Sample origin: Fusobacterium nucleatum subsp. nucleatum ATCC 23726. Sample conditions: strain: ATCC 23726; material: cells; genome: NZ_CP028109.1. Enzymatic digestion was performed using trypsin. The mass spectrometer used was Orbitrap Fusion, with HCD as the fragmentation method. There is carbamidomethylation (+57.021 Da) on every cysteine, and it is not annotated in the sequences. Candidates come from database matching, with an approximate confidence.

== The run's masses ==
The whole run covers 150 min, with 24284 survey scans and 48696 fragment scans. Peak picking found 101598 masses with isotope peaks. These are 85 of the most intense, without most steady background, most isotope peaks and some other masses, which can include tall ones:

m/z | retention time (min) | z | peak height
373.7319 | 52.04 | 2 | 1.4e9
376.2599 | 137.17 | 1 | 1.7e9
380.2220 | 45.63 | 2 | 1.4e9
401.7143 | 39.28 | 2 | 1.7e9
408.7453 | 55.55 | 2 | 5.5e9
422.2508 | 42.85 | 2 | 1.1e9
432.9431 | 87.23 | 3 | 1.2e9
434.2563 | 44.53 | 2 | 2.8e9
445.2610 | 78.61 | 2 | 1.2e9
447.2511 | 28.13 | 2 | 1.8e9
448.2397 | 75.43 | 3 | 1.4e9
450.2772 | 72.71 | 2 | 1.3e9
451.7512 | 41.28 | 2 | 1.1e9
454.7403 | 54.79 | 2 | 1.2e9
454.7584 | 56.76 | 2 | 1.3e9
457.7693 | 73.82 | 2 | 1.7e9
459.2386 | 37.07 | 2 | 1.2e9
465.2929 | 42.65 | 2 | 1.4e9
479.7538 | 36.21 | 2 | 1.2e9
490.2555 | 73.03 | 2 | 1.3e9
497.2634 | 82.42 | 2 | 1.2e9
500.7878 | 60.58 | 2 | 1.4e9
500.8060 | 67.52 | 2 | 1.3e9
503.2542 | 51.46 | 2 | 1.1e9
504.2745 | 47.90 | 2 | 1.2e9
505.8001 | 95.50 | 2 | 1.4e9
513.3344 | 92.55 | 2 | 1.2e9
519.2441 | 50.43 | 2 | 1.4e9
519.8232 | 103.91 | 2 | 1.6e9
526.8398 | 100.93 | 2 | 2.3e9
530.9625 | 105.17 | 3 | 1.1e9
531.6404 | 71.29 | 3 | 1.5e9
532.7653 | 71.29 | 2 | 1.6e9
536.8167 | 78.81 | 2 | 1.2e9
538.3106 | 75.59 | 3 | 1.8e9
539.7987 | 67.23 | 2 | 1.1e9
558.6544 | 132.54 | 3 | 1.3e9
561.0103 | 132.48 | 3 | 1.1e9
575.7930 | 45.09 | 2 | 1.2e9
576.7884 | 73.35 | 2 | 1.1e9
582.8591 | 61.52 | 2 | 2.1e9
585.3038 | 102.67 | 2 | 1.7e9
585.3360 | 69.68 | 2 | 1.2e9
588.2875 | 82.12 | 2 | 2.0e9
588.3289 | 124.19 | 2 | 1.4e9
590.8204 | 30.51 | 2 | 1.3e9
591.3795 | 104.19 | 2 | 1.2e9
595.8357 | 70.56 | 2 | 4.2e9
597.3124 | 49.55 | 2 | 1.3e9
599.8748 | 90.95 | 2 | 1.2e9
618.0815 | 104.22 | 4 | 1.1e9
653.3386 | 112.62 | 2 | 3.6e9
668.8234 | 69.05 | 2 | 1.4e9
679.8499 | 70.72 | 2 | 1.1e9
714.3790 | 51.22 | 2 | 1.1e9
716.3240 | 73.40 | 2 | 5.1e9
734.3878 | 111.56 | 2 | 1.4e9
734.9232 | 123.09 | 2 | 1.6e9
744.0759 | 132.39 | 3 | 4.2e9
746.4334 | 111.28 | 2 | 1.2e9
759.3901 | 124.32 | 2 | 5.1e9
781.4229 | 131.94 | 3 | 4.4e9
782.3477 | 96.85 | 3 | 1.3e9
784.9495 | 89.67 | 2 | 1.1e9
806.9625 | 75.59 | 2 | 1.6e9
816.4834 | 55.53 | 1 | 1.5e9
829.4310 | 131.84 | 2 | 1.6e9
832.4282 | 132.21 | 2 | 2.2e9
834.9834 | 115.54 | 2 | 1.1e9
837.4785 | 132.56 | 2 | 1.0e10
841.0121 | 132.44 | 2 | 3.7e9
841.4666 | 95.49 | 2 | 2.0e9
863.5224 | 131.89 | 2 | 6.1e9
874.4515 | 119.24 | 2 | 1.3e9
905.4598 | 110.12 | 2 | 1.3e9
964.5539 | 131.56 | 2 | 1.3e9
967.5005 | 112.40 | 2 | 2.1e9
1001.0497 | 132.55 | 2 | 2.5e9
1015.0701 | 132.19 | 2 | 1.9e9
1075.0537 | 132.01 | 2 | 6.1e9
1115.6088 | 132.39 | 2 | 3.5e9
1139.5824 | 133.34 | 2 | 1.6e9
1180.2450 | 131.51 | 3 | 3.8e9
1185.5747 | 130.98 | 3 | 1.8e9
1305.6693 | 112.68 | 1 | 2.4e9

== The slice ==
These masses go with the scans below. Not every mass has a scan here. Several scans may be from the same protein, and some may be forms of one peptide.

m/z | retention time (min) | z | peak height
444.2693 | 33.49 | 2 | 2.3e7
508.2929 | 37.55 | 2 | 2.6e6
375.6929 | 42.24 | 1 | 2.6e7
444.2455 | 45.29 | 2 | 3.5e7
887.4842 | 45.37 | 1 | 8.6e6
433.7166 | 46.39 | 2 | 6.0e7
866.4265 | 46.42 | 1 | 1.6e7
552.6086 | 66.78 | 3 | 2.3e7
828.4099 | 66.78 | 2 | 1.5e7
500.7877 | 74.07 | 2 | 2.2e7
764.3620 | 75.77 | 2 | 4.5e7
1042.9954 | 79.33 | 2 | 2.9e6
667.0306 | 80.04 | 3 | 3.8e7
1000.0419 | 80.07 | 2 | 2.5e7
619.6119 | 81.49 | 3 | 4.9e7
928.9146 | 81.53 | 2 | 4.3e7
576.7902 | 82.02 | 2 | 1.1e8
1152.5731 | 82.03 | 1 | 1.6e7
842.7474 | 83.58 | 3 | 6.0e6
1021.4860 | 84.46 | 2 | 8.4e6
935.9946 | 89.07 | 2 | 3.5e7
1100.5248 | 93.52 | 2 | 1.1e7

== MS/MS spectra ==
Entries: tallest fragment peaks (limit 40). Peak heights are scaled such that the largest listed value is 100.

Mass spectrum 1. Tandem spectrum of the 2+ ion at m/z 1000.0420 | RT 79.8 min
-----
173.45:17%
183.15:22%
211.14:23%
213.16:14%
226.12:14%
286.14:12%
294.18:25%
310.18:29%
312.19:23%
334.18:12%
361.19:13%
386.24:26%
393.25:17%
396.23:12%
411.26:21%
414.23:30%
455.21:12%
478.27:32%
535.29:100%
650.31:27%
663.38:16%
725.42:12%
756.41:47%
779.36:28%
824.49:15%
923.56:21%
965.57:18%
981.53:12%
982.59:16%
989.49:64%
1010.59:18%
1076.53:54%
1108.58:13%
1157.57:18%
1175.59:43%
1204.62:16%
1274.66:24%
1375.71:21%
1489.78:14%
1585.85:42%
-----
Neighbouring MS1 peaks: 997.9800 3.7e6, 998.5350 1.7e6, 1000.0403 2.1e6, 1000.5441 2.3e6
Fragment annotation:
| m/z | ion |
|---|---|
| 310.18 | y2 |
| 478.27 | y4 |
| 535.29 | y5 |
| 650.31 | y6 |
| 779.36 | y7 |
| 989.49 | y9 |
| 1076.53 | y10 |
| 1175.59 | y11 |
| 1274.66 | y12 |
| 1375.71 | y13 |
| 1585.85 | y15 |
| 414.23 | b4 |
| 725.42 | b7 |
| 824.49 | b8 |
| 923.56 | b9 |
| 1010.59 | b10 |
| 211.14 | b2-NH3 |
| 386.24 | a4 |
| 982.59 | a10 |
| 226.12 | internal GPA |
| 286.14 | internal VGE |
| 294.18 | internal PLT-H2O |
| 312.19 | internal PLT |
| 411.26 | internal PLTV |
| 455.21 | internal PIED |
Putative peptide: KVGEPLTVVSPIEDGPAYK
Estimated confidence: 0.99
From: Peptidase, S41 family (ctpA, D5RD53)

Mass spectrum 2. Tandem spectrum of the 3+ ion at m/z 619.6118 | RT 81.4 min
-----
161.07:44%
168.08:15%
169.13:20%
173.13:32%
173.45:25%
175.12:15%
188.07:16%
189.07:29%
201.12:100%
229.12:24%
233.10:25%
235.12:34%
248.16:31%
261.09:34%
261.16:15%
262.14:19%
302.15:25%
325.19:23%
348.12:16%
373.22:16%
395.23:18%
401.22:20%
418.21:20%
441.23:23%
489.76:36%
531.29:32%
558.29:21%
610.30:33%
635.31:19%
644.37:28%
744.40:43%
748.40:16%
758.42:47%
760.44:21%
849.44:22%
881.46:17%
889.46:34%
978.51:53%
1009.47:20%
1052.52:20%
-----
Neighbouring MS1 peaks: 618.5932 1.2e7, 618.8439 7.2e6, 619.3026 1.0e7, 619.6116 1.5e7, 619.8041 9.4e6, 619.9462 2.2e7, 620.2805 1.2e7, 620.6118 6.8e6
Fragment annotation:
| m/z | ion |
|---|---|
| 248.16 | y2 |
| 395.23 | y3 |
| 558.29 | y4 |
| 744.40 | y6 |
| 881.46 | y7 |
| 441.23 | y7^2 |
| 978.51 | y8 |
| 489.76 | y8^2 |
| 189.07 | b2 |
| 161.07 | a2 |
| 348.12 | internal MES |
Putative peptide: GMMESLDDPHSVYFTK
Estimated confidence: 0.90
From: Peptidase, S41 family (ctpA, D5RD53)
Probably mixed in: QGYMNLLNER, charge 2, m/z 619.30; its peaks: y1 175.12, y3 418.21, y4 531.29, y5 644.37, y6 758.42, y7 889.46, y8 1052.52

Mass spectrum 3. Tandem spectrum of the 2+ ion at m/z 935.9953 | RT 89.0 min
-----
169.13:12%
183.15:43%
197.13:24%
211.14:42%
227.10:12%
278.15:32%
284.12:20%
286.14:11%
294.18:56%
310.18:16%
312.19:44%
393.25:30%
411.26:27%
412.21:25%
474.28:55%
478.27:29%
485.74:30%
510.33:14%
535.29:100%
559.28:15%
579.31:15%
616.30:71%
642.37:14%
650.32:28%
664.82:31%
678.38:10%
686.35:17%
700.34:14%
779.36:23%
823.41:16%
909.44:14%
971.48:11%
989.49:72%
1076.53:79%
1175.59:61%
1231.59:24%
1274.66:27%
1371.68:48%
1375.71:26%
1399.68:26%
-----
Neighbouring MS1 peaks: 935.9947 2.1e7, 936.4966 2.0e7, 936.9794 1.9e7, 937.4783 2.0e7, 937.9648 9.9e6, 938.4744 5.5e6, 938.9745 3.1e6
Relative to scan 1, this peptide measures about 128.09 Da lighter. Recurring here: that scan's y5, y6, y7, y9, y10, y11, y12 and y13. Moved by the same mass: that scan's b4 to 286.14 (b3 here).
Fragment annotation:
| m/z | ion |
|---|---|
| 310.18 | y2 |
| 478.27 | y4 |
| 535.29 | y5 |
| 650.32 | y6 |
| 779.36 | y7 |
| 989.49 | y9 |
| 1076.53 | y10 |
| 1175.59 | y11 |
| 1274.66 | y12 |
| 1375.71 | y13 |
| 286.14 | b3 |
| 971.48 | y9-H2O |
| 579.31 | b6-H2O |
| 678.38 | b7-H2O |
| 183.15 | internal PL-CO |
| 211.14 | internal PL |
| 227.10 | internal EP |
| 284.12 | internal GEP |
| 294.18 | internal PLT-H2O |
| 312.19 | internal PLT |
| 411.26 | internal PLTV |
| 510.33 | internal PLTVV |
Putative peptide: VGEPLTVVSPIEDGPAYK
Estimated confidence: 0.99
From: Peptidase, S41 family (ctpA, D5RD53)
Probably mixed in: RPMIGMHFFNPAPVMK, charge 2, m/z 936.97; its peaks: y2 278.15, y4 474.28, y6 642.37, b6 686.35, b7 823.41, b10 1231.59, b12 1399.68

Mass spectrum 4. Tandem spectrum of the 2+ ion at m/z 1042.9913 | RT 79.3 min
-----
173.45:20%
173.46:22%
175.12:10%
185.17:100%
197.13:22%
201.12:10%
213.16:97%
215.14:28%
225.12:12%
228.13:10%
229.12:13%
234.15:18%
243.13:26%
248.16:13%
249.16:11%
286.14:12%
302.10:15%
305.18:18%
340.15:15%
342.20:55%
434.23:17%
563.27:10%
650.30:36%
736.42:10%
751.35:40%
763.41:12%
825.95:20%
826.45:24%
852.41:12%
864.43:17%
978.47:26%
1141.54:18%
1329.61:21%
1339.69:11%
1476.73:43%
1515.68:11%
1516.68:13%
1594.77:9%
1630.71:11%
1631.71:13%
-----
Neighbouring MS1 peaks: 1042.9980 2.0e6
Fragment annotation:
| m/z | ion |
|---|---|
| 234.15 | y2 |
| 305.18 | y3 |
| 434.23 | y4 |
| 563.27 | y5 |
| 650.30 | y6 |
| 751.35 | y7 |
| 864.43 | y8 |
| 978.47 | y9 |
| 1141.54 | y10 |
| 1329.61 | y12 |
| 1515.68 | y14 |
| 1630.71 | y15 |
| 213.16 | b2 |
| 342.20 | b3 |
| 185.17 | a2 |
| 197.13 | internal LT-H2O |
| 201.12 | internal VE-CO |
| 215.14 | internal LT |
| 225.12 | internal EI-H2O |
| 228.13 | internal NL |
| 229.12 | internal VE |
| 243.13 | internal EI |
| 286.14 | internal IDG |
| 302.10 | internal DGE |
| 1516.68 | y14 M+1 |
| 1631.71 | y15 M+1 |
Putative peptide: IVEIDGESTYNLTSEEASK
Estimated confidence: 0.85
Could also be: VIEIDGESTYNLTSEEASK, 0.05
More than one peptide fits the precursor and some of the fragments.

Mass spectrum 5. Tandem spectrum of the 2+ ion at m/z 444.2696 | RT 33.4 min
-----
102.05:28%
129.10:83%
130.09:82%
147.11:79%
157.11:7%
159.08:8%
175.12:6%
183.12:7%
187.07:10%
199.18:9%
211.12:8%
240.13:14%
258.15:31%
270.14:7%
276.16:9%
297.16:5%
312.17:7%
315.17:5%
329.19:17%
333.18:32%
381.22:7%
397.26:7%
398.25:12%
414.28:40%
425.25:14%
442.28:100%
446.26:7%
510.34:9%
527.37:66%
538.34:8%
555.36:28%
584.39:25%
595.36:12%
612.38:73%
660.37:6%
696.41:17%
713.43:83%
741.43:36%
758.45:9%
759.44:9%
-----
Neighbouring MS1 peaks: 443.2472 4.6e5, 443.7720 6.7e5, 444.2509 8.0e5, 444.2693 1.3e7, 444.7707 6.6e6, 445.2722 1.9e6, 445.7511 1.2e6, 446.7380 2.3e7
Fragment annotation:
| m/z | ion |
|---|---|
| 147.11 | y1 |
| 276.16 | y2 |
| 333.18 | y3 |
| 446.26 | y4 |
| 329.19 | b3 |
| 442.28 | b4 |
| 555.36 | b5 |
| 612.38 | b6 |
| 741.43 | b7 |
| 129.10 | y1-H2O |
| 130.09 | y1-NH3 |
| 258.15 | y2-H2O |
| 315.17 | y3-H2O |
| 211.12 | b2-NH3 |
| 312.17 | b3-NH3 |
| 425.25 | b4-NH3 |
| 538.34 | b5-NH3 |
| 595.36 | b6-NH3 |
| 414.28 | a4 |
| 527.37 | a5 |
| 584.39 | a6 |
| 713.43 | a7 |
| 159.08 | internal GE-CO |
| 187.07 | internal GE |
| 102.05 | immonium E |
Putative peptide: RATLIGEK
Estimated confidence: 0.99
From: Peptidase, S41 family (ctpA, D5RD53)

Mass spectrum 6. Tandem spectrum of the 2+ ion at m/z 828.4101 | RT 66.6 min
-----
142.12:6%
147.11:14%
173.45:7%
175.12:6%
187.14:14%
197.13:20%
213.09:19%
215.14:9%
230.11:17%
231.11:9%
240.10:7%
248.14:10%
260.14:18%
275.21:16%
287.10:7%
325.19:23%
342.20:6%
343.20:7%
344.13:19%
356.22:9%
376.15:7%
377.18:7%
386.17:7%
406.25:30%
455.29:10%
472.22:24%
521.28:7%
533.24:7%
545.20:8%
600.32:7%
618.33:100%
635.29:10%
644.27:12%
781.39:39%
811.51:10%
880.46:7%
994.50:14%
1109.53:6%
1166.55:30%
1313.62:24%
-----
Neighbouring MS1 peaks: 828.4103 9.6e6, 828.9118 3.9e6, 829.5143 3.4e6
Fragment annotation:
| m/z | ion |
|---|---|
| 147.11 | y1 |
| 275.21 | y2 |
| 406.25 | y3 |
| 521.28 | y4 |
| 618.33 | y5 |
| 781.39 | y6 |
| 880.46 | y7 |
| 994.50 | y8 |
| 1109.53 | y9 |
| 1166.55 | y10 |
| 1313.62 | y11 |
| 215.14 | b2 |
| 343.20 | b3 |
| 600.32 | y5-H2O |
| 197.13 | b2-H2O |
| 325.19 | b3-H2O |
| 187.14 | a2 |
| 213.09 | internal PD |
| 230.11 | internal TQ |
| 260.14 | internal MK |
| 287.10 | internal GDN |
| 344.13 | internal PDM |
| 376.15 | internal YPD |
| 377.18 | internal TQF |
| 386.17 | internal GDNV |
| 472.22 | internal PDMK |
Putative peptide: LTQFGDNVYPDMKK
Estimated confidence: 0.99
From: Peptidase, S41 family (ctpA, D5RD53)

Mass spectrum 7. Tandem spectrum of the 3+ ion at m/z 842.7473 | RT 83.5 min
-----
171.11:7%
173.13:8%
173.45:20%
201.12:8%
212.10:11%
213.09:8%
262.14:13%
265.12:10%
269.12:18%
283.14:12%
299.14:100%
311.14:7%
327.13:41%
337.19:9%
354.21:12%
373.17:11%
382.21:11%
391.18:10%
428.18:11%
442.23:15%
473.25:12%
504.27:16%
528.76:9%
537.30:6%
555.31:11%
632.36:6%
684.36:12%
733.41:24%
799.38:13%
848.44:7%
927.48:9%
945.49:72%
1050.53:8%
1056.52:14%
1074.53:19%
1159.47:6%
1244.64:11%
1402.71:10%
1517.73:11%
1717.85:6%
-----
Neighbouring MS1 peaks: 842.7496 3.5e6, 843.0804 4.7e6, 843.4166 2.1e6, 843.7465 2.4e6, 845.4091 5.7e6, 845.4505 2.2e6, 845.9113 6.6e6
Fragment annotation:
| m/z | ion |
|---|---|
| 262.14 | y2 |
| 391.18 | y3 |
| 504.27 | y4 |
| 632.36 | y5 |
| 733.41 | y6 |
| 848.44 | y7 |
| 945.49 | y8 |
| 473.25 | y8^2 |
| 1074.53 | y9 |
| 1244.64 | y11 |
| 1402.71 | y13 |
| 1517.73 | y14 |
| 1717.85 | y16 |
| 327.13 | b2 |
| 428.18 | b3 |
| 373.17 | y3-H2O |
| 927.48 | y8-H2O |
| 1056.52 | y9-H2O |
| 528.76 | y9-H2O^2 |
| 299.14 | a2 |
| 171.11 | internal GI |
| 173.13 | internal IS-CO |
| 201.12 | internal IS |
| 212.10 | internal PN |
| 213.09 | internal PD |
| 265.12 | internal YT |
| 269.12 | internal PNG |
| 382.21 | internal PNGI |
| 442.23 | internal PDTK |
| 555.31 | internal PDTKI |
| 684.36 | internal PDTKIE |
Putative peptide: YYTPNGISIDGTGIEPDTKIEDK
Estimated confidence: 0.99
From: Peptidase, S41 family (ctpA, D5RD53)

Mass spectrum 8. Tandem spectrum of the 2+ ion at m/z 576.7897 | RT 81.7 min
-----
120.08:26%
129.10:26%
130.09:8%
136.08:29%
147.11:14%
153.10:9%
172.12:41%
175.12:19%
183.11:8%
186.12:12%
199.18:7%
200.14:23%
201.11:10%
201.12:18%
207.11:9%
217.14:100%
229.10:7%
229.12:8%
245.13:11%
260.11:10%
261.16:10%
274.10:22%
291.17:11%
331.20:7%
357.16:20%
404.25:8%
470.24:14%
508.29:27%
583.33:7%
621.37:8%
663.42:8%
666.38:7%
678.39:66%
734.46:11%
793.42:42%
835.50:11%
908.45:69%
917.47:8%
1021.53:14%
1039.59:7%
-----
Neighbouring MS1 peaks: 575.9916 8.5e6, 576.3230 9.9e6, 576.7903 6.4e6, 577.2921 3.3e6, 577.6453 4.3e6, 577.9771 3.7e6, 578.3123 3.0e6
Fragment annotation:
| m/z | ion |
|---|---|
| 175.12 | y1 |
| 508.29 | y4 |
| 621.37 | y5 |
| 678.39 | y6 |
| 793.42 | y7 |
| 908.45 | y8 |
| 1021.53 | y9 |
| 245.13 | b2 |
| 217.14 | a2 |
| 201.12 | internal LD-CO |
| 229.12 | internal LD |
| 136.08 | immonium Y |
Putative peptide: MLDDGIGYLR
Estimated confidence: 0.99
From: Peptidase, S41 family (ctpA, D5RD53)

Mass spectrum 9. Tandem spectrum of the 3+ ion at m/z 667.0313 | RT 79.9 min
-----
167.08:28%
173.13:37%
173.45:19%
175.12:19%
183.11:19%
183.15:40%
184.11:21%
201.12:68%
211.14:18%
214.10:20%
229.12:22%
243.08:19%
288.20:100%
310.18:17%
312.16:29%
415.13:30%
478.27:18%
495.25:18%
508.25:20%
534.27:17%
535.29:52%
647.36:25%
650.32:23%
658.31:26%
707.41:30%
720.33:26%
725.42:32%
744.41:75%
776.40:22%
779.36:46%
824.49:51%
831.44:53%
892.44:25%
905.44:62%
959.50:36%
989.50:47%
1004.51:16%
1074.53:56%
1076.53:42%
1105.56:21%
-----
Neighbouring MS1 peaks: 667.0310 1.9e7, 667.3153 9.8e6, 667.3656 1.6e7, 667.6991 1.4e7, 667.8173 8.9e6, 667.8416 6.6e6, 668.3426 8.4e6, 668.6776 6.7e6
Same neutral mass as scan 1, at another charge and at about the same time. Shared peaks include scan 1's b8, y2, y4, y5, y6, y7, y9 and y10.
Fragment annotation:
| m/z | ion |
|---|---|
| 310.18 | y2 |
| 478.27 | y4 |
| 535.29 | y5 |
| 650.32 | y6 |
| 779.36 | y7 |
| 892.44 | y8 |
| 989.50 | y9 |
| 495.25 | y9^2 |
| 1076.53 | y10 |
| 725.42 | b7 |
| 824.49 | b8 |
| 211.14 | b2-NH3 |
| 707.41 | b7-H2O |
Putative peptide: KVGEPLTVVSPIEDGPAYK
Estimated confidence: 0.99
From: Peptidase, S41 family (ctpA, D5RD53)
Probably mixed in: QMDGASPMLDLR, charge 2, m/z 667.32; its peaks: y1 175.12, y2 288.20, y5 647.36, y6 744.41, y7 831.44, y9 959.50, y10 1074.53

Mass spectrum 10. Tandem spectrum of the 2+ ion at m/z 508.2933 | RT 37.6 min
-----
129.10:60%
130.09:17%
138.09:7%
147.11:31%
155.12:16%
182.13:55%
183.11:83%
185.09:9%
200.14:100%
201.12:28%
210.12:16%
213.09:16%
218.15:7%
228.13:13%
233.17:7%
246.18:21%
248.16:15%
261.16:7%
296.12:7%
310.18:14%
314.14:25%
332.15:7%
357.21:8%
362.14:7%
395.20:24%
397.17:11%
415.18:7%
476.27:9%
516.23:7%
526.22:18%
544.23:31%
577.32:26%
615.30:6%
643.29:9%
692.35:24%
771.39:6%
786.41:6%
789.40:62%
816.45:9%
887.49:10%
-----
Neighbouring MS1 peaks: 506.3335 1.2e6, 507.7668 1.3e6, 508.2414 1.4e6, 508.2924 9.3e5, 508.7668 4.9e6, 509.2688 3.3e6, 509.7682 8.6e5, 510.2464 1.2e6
Fragment annotation:
| m/z | ion |
|---|---|
| 147.11 | y1 |
| 218.15 | y2 |
| 816.45 | y7 |
| 887.49 | y8 |
| 200.14 | b2 |
| 129.10 | y1-H2O |
| 130.09 | y1-NH3 |
| 201.12 | y2-NH3 |
| 182.13 | b2-H2O |
| 183.11 | b2-NH3 |
Putative peptide: KALEDLQAK
Estimated confidence: 0.99
From: Peptidase, S41 family (ctpA, D5RD53)

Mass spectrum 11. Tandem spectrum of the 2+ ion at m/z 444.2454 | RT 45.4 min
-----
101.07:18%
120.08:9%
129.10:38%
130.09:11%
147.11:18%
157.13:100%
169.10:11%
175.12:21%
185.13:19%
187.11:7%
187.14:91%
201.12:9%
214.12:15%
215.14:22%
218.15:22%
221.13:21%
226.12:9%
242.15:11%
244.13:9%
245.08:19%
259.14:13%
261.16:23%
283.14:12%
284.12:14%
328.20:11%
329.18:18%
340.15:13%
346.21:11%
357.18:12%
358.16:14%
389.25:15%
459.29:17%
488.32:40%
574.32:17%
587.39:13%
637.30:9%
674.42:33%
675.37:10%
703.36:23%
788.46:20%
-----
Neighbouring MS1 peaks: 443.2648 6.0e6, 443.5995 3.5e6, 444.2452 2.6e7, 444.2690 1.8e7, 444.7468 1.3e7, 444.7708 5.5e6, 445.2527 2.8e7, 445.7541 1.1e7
Fragment annotation:
| m/z | ion |
|---|---|
| 147.11 | y1 |
| 218.15 | y2 |
| 346.21 | y3 |
| 459.29 | y4 |
| 574.32 | y5 |
| 703.36 | y6 |
| 185.13 | b2 |
| 129.10 | y1-H2O |
| 130.09 | y1-NH3 |
| 201.12 | y2-NH3 |
| 328.20 | y3-H2O |
| 329.18 | y3-NH3 |
| 157.13 | a2 |
| 340.15 | internal LED-H2O |
| 357.18 | internal DLQ |
| 358.16 | internal LED |
| 101.07 | immonium Q |
Putative peptide: ALEDLQAK
Estimated confidence: 0.99
From: Peptidase, S41 family (ctpA, D5RD53)
Probably mixed in: VNSVVITR, charge 2, m/z 444.27; its peaks: y1 175.12, b2 214.12, y3 389.25, y4 488.32, y5 587.39, y6 674.42, y7 788.46

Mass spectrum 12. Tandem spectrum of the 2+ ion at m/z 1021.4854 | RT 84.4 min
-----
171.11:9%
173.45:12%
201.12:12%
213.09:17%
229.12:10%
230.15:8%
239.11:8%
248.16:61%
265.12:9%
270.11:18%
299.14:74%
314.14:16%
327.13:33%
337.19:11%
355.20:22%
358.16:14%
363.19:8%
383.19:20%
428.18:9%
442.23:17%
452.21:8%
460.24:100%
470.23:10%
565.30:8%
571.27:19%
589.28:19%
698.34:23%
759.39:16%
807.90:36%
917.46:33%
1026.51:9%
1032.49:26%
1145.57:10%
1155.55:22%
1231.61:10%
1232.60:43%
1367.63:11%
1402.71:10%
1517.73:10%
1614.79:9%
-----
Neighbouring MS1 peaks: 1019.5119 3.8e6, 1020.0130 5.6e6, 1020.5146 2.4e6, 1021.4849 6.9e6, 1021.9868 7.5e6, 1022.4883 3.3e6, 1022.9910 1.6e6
Fragment annotation:
| m/z | ion |
|---|---|
| 248.16 | y2 |
| 363.19 | y3 |
| 460.24 | y4 |
| 589.28 | y5 |
| 759.39 | y7 |
| 917.46 | y9 |
| 1032.49 | y10 |
| 1145.57 | y11 |
| 1232.60 | y12 |
| 1402.71 | y14 |
| 1517.73 | y15 |
| 1614.79 | y16 |
| 807.90 | y16^2 |
| 327.13 | b2 |
| 428.18 | b3 |
| 230.15 | y2-H2O |
| 442.23 | y4-H2O |
| 571.27 | y5-H2O |
| 299.14 | a2 |
| 171.11 | internal GI |
| 201.12 | internal IS |
| 213.09 | internal PN(deam) |
| 229.12 | internal ID |
| 265.12 | internal YT |
| 270.11 | internal PN(deam)G |
| 314.14 | internal TPN(deam) |
| 383.19 | internal PN(deam)GI |
| 470.23 | internal PN(deam)GIS |
Putative peptide: YYTPN(deam)GISIDGTGIEPDTK
Estimated confidence: 0.99
From: Peptidase, S41 family (ctpA, D5RD53)

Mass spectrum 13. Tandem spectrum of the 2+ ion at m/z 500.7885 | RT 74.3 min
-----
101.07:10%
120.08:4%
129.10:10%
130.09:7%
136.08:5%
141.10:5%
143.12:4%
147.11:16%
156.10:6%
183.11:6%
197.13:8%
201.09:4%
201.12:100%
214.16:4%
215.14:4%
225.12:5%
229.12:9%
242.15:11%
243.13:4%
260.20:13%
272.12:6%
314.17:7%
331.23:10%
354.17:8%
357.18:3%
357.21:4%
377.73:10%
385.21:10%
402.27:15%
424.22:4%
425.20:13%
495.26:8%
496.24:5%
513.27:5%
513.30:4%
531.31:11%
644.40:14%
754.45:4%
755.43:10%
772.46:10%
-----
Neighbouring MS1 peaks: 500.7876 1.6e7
Fragment annotation:
| m/z | ion |
|---|---|
| 147.11 | y1 |
| 260.20 | y2 |
| 331.23 | y3 |
| 402.27 | y4 |
| 531.31 | y5 |
| 644.40 | y6 |
| 772.46 | y7 |
| 229.12 | b2 |
| 357.18 | b3 |
| 129.10 | y1-H2O |
| 130.09 | y1-NH3 |
| 513.30 | y5-H2O |
| 754.45 | y7-H2O |
| 755.43 | y7-NH3 |
| 377.73 | y7-H2O^2 |
| 201.12 | a2 |
| 201.09 | internal EA |
| 214.16 | internal IQ-CO |
| 215.14 | internal LE-CO |
| 225.12 | internal LE-H2O |
| 242.15 | internal IQ |
| 243.13 | internal LE |
| 272.12 | internal EAA |
| 314.17 | internal LEA |
| 385.21 | internal LEAA |
| 101.07 | immonium Q |
Putative peptide: DIQLEAAIK
Estimated confidence: 0.99
From: Peptidase, S41 family (ctpA, D5RD53)

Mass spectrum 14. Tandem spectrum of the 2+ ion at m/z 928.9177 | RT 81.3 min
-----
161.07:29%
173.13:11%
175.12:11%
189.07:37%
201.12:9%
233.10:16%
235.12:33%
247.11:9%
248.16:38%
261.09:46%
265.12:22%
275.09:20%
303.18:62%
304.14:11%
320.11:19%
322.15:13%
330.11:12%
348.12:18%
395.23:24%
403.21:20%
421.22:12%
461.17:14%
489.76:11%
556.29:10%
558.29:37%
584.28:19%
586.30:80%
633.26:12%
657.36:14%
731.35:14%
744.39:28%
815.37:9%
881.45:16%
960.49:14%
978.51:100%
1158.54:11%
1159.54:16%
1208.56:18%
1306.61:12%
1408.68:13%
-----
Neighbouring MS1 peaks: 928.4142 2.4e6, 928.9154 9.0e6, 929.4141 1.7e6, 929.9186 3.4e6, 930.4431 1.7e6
Same neutral mass as scan 2, at another charge and at about the same time. Recurring here: scan 2's b2, y2, y3, y4, y6, y7, y8 and y8^2.
Fragment annotation:
| m/z | ion |
|---|---|
| 248.16 | y2 |
| 395.23 | y3 |
| 558.29 | y4 |
| 657.36 | y5 |
| 744.39 | y6 |
| 881.45 | y7 |
| 978.51 | y8 |
| 489.76 | y8^2 |
| 1208.56 | y10 |
| 1408.68 | y12 |
| 189.07 | b2 |
| 320.11 | b3 |
| 960.49 | y8-H2O |
| 161.07 | a2 |
| 173.13 | internal SL-CO |
| 201.12 | internal SL |
| 233.10 | internal ME-CO |
| 235.12 | internal PH |
| 261.09 | internal ME |
| 304.14 | internal PHS-H2O |
| 322.15 | internal PHS |
| 330.11 | internal MES-H2O |
| 348.12 | internal MES |
| 421.22 | internal PHSV |
| 584.28 | internal PHSVY |
| 731.35 | internal PHSVYF |
Putative peptide: GMMESLDDPHSVYFTK
Estimated confidence: 0.99
From: Peptidase, S41 family (ctpA, D5RD53)

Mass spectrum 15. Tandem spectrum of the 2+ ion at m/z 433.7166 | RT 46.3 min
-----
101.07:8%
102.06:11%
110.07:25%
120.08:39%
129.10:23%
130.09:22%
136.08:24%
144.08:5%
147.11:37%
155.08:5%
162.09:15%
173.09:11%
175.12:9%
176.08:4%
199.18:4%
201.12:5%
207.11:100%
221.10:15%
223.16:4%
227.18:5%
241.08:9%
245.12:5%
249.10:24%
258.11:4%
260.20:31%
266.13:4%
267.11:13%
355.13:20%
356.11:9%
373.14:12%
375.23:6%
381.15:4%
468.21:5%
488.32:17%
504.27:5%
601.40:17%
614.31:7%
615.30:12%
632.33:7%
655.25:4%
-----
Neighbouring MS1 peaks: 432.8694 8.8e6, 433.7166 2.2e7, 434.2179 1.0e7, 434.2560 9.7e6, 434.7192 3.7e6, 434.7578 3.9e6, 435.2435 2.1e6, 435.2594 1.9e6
Fragment annotation:
| m/z | ion |
|---|---|
| 147.11 | y1 |
| 260.20 | y2 |
| 375.23 | y3 |
| 504.27 | y4 |
| 632.33 | y5 |
| 129.10 | y1-H2O |
| 130.09 | y1-NH3 |
| 614.31 | y5-H2O |
| 615.30 | y5-NH3 |
| 207.11 | a2 |
| 258.11 | internal QE |
| 355.13 | internal QED-H2O |
| 373.14 | internal QED |
| 101.07 | immonium Q |
| 102.06 | immonium E |
| 120.08 | immonium F |
Putative peptide: SFQEDIK
Estimated confidence: 0.99
From: Peptidase, S41 family (ctpA, D5RD53)

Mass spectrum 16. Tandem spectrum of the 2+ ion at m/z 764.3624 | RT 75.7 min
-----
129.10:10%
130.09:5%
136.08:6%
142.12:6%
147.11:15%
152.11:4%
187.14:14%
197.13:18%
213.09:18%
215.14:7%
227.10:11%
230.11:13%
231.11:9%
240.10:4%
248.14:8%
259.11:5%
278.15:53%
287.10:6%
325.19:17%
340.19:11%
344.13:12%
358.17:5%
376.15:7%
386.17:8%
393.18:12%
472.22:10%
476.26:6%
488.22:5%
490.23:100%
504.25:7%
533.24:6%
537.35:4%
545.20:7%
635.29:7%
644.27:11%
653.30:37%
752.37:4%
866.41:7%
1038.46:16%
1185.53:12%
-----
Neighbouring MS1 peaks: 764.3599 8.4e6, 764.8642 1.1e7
Compared with scan 6, this peptide measures about 128.10 Da lighter. Recurring here: that scan's b2 and y1. Moved by the same mass: scan 6's y3 to 278.15 (y2 here), y4 to 393.18 (y3 here), y5 to 490.23 (y4 here), y6 to 653.30 (y5 here), y7 to 752.37 (y6 here).
Fragment annotation:
| m/z | ion |
|---|---|
| 147.11 | y1 |
| 278.15 | y2 |
| 393.18 | y3 |
| 490.23 | y4 |
| 653.30 | y5 |
| 752.37 | y6 |
| 866.41 | y7 |
| 1038.46 | y9 |
| 1185.53 | y10 |
| 215.14 | b2 |
| 129.10 | y1-H2O |
| 130.09 | y1-NH3 |
| 376.15 | y3-NH3 |
| 472.22 | y4-H2O |
| 635.29 | y5-H2O |
| 197.13 | b2-H2O |
| 325.19 | b3-H2O |
| 187.14 | a2 |
| 213.09 | internal PD |
| 230.11 | internal TQ |
| 287.10 | internal GDN |
| 344.13 | internal PDM |
| 386.17 | internal GDNV |
| 136.08 | immonium Y |
Putative peptide: LTQFGDNVYPDMK
Estimated confidence: 0.99
From: Peptidase, S41 family (ctpA, D5RD53)

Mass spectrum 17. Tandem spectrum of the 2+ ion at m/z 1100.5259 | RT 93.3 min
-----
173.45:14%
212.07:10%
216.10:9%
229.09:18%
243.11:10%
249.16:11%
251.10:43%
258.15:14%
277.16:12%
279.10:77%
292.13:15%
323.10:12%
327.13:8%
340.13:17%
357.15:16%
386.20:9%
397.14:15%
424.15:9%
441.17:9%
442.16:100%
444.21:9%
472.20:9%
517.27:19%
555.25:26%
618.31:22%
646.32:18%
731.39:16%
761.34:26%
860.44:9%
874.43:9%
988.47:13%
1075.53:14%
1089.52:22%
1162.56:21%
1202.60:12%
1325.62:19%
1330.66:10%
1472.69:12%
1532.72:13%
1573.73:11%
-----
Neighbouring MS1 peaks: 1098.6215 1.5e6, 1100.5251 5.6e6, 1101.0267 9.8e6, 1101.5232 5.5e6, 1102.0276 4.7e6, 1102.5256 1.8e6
Fragment annotation:
| m/z | ion |
|---|---|
| 517.27 | y4 |
| 646.32 | y5 |
| 761.34 | y6 |
| 874.43 | y7 |
| 988.47 | y8 |
| 1089.52 | y9 |
| 1202.60 | y10 |
| 1330.66 | y12 |
| 1532.72 | y14 |
| 279.10 | b2 |
| 442.16 | b3 |
| 555.25 | b4 |
| 258.15 | y2-NH3 |
| 386.20 | y3-NH3 |
| 424.15 | b3-H2O |
| 251.10 | a2 |
| 216.10 | internal TN |
| 243.11 | internal NQ |
| 249.16 | internal YL-CO |
| 277.16 | internal YL |
| 327.13 | internal YY |
| 444.21 | internal TNID |
| 472.20 | internal NIDE |
Putative peptide: DYYLISDGAITNIDENQQK
Estimated confidence: 0.99
From: Peptidase, S41 family (ctpA, D5RD53)
Probably mixed in: NNQTGLTFYSSQELNDLEK, charge 2, m/z 1101.02; its peaks: b2 229.09, b3 357.15, y5 618.31, y6 731.39, y7 860.44, y9 1075.53, y10 1162.56, y11 1325.62, y12 1472.69, y13 1573.73

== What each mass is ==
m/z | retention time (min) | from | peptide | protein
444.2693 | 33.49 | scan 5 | RATLIGEK | ctpA
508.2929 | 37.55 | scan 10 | KALEDLQAK | ctpA
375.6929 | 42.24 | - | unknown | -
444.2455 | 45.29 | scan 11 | ALEDLQAK | ctpA
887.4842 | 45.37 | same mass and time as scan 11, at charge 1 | ALEDLQAK | ctpA
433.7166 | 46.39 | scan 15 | SFQEDIK | ctpA
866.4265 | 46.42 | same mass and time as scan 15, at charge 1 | SFQEDIK | ctpA
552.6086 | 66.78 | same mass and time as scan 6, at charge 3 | LTQFGDNVYPDMKK | ctpA
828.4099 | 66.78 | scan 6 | LTQFGDNVYPDMKK | ctpA
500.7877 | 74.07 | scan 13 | DIQLEAAIK | ctpA
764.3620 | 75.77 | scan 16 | LTQFGDNVYPDMK | ctpA
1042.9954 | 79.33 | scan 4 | IVEIDGESTYNLTSEEASK | -
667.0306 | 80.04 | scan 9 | KVGEPLTVVSPIEDGPAYK | ctpA
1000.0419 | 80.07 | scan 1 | KVGEPLTVVSPIEDGPAYK | ctpA
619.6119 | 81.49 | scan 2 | GMMESLDDPHSVYFTK | ctpA
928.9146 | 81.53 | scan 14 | GMMESLDDPHSVYFTK | ctpA
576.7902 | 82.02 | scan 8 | MLDDGIGYLR | ctpA
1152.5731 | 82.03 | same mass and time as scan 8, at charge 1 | MLDDGIGYLR | ctpA
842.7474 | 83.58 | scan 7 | YYTPNGISIDGTGIEPDTKIEDK | ctpA
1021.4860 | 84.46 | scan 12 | YYTPN(deam)GISIDGTGIEPDTK | ctpA
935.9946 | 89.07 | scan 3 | VGEPLTVVSPIEDGPAYK | ctpA
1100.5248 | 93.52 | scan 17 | DYYLISDGAITNIDENQQK | ctpA

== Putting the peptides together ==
- Scans 1, 2, 3, 5, 6, 7, 8, 9, 10, 11, 12, 13, 14, 15, 16 and 17: 14 peptides of Peptidase, S41 family (ctpA, D5RD53). These scans cover residues 86-101, 106-112, 125-143, 211-242, 324-331, 357-398 and 422-430 of its 439 residues.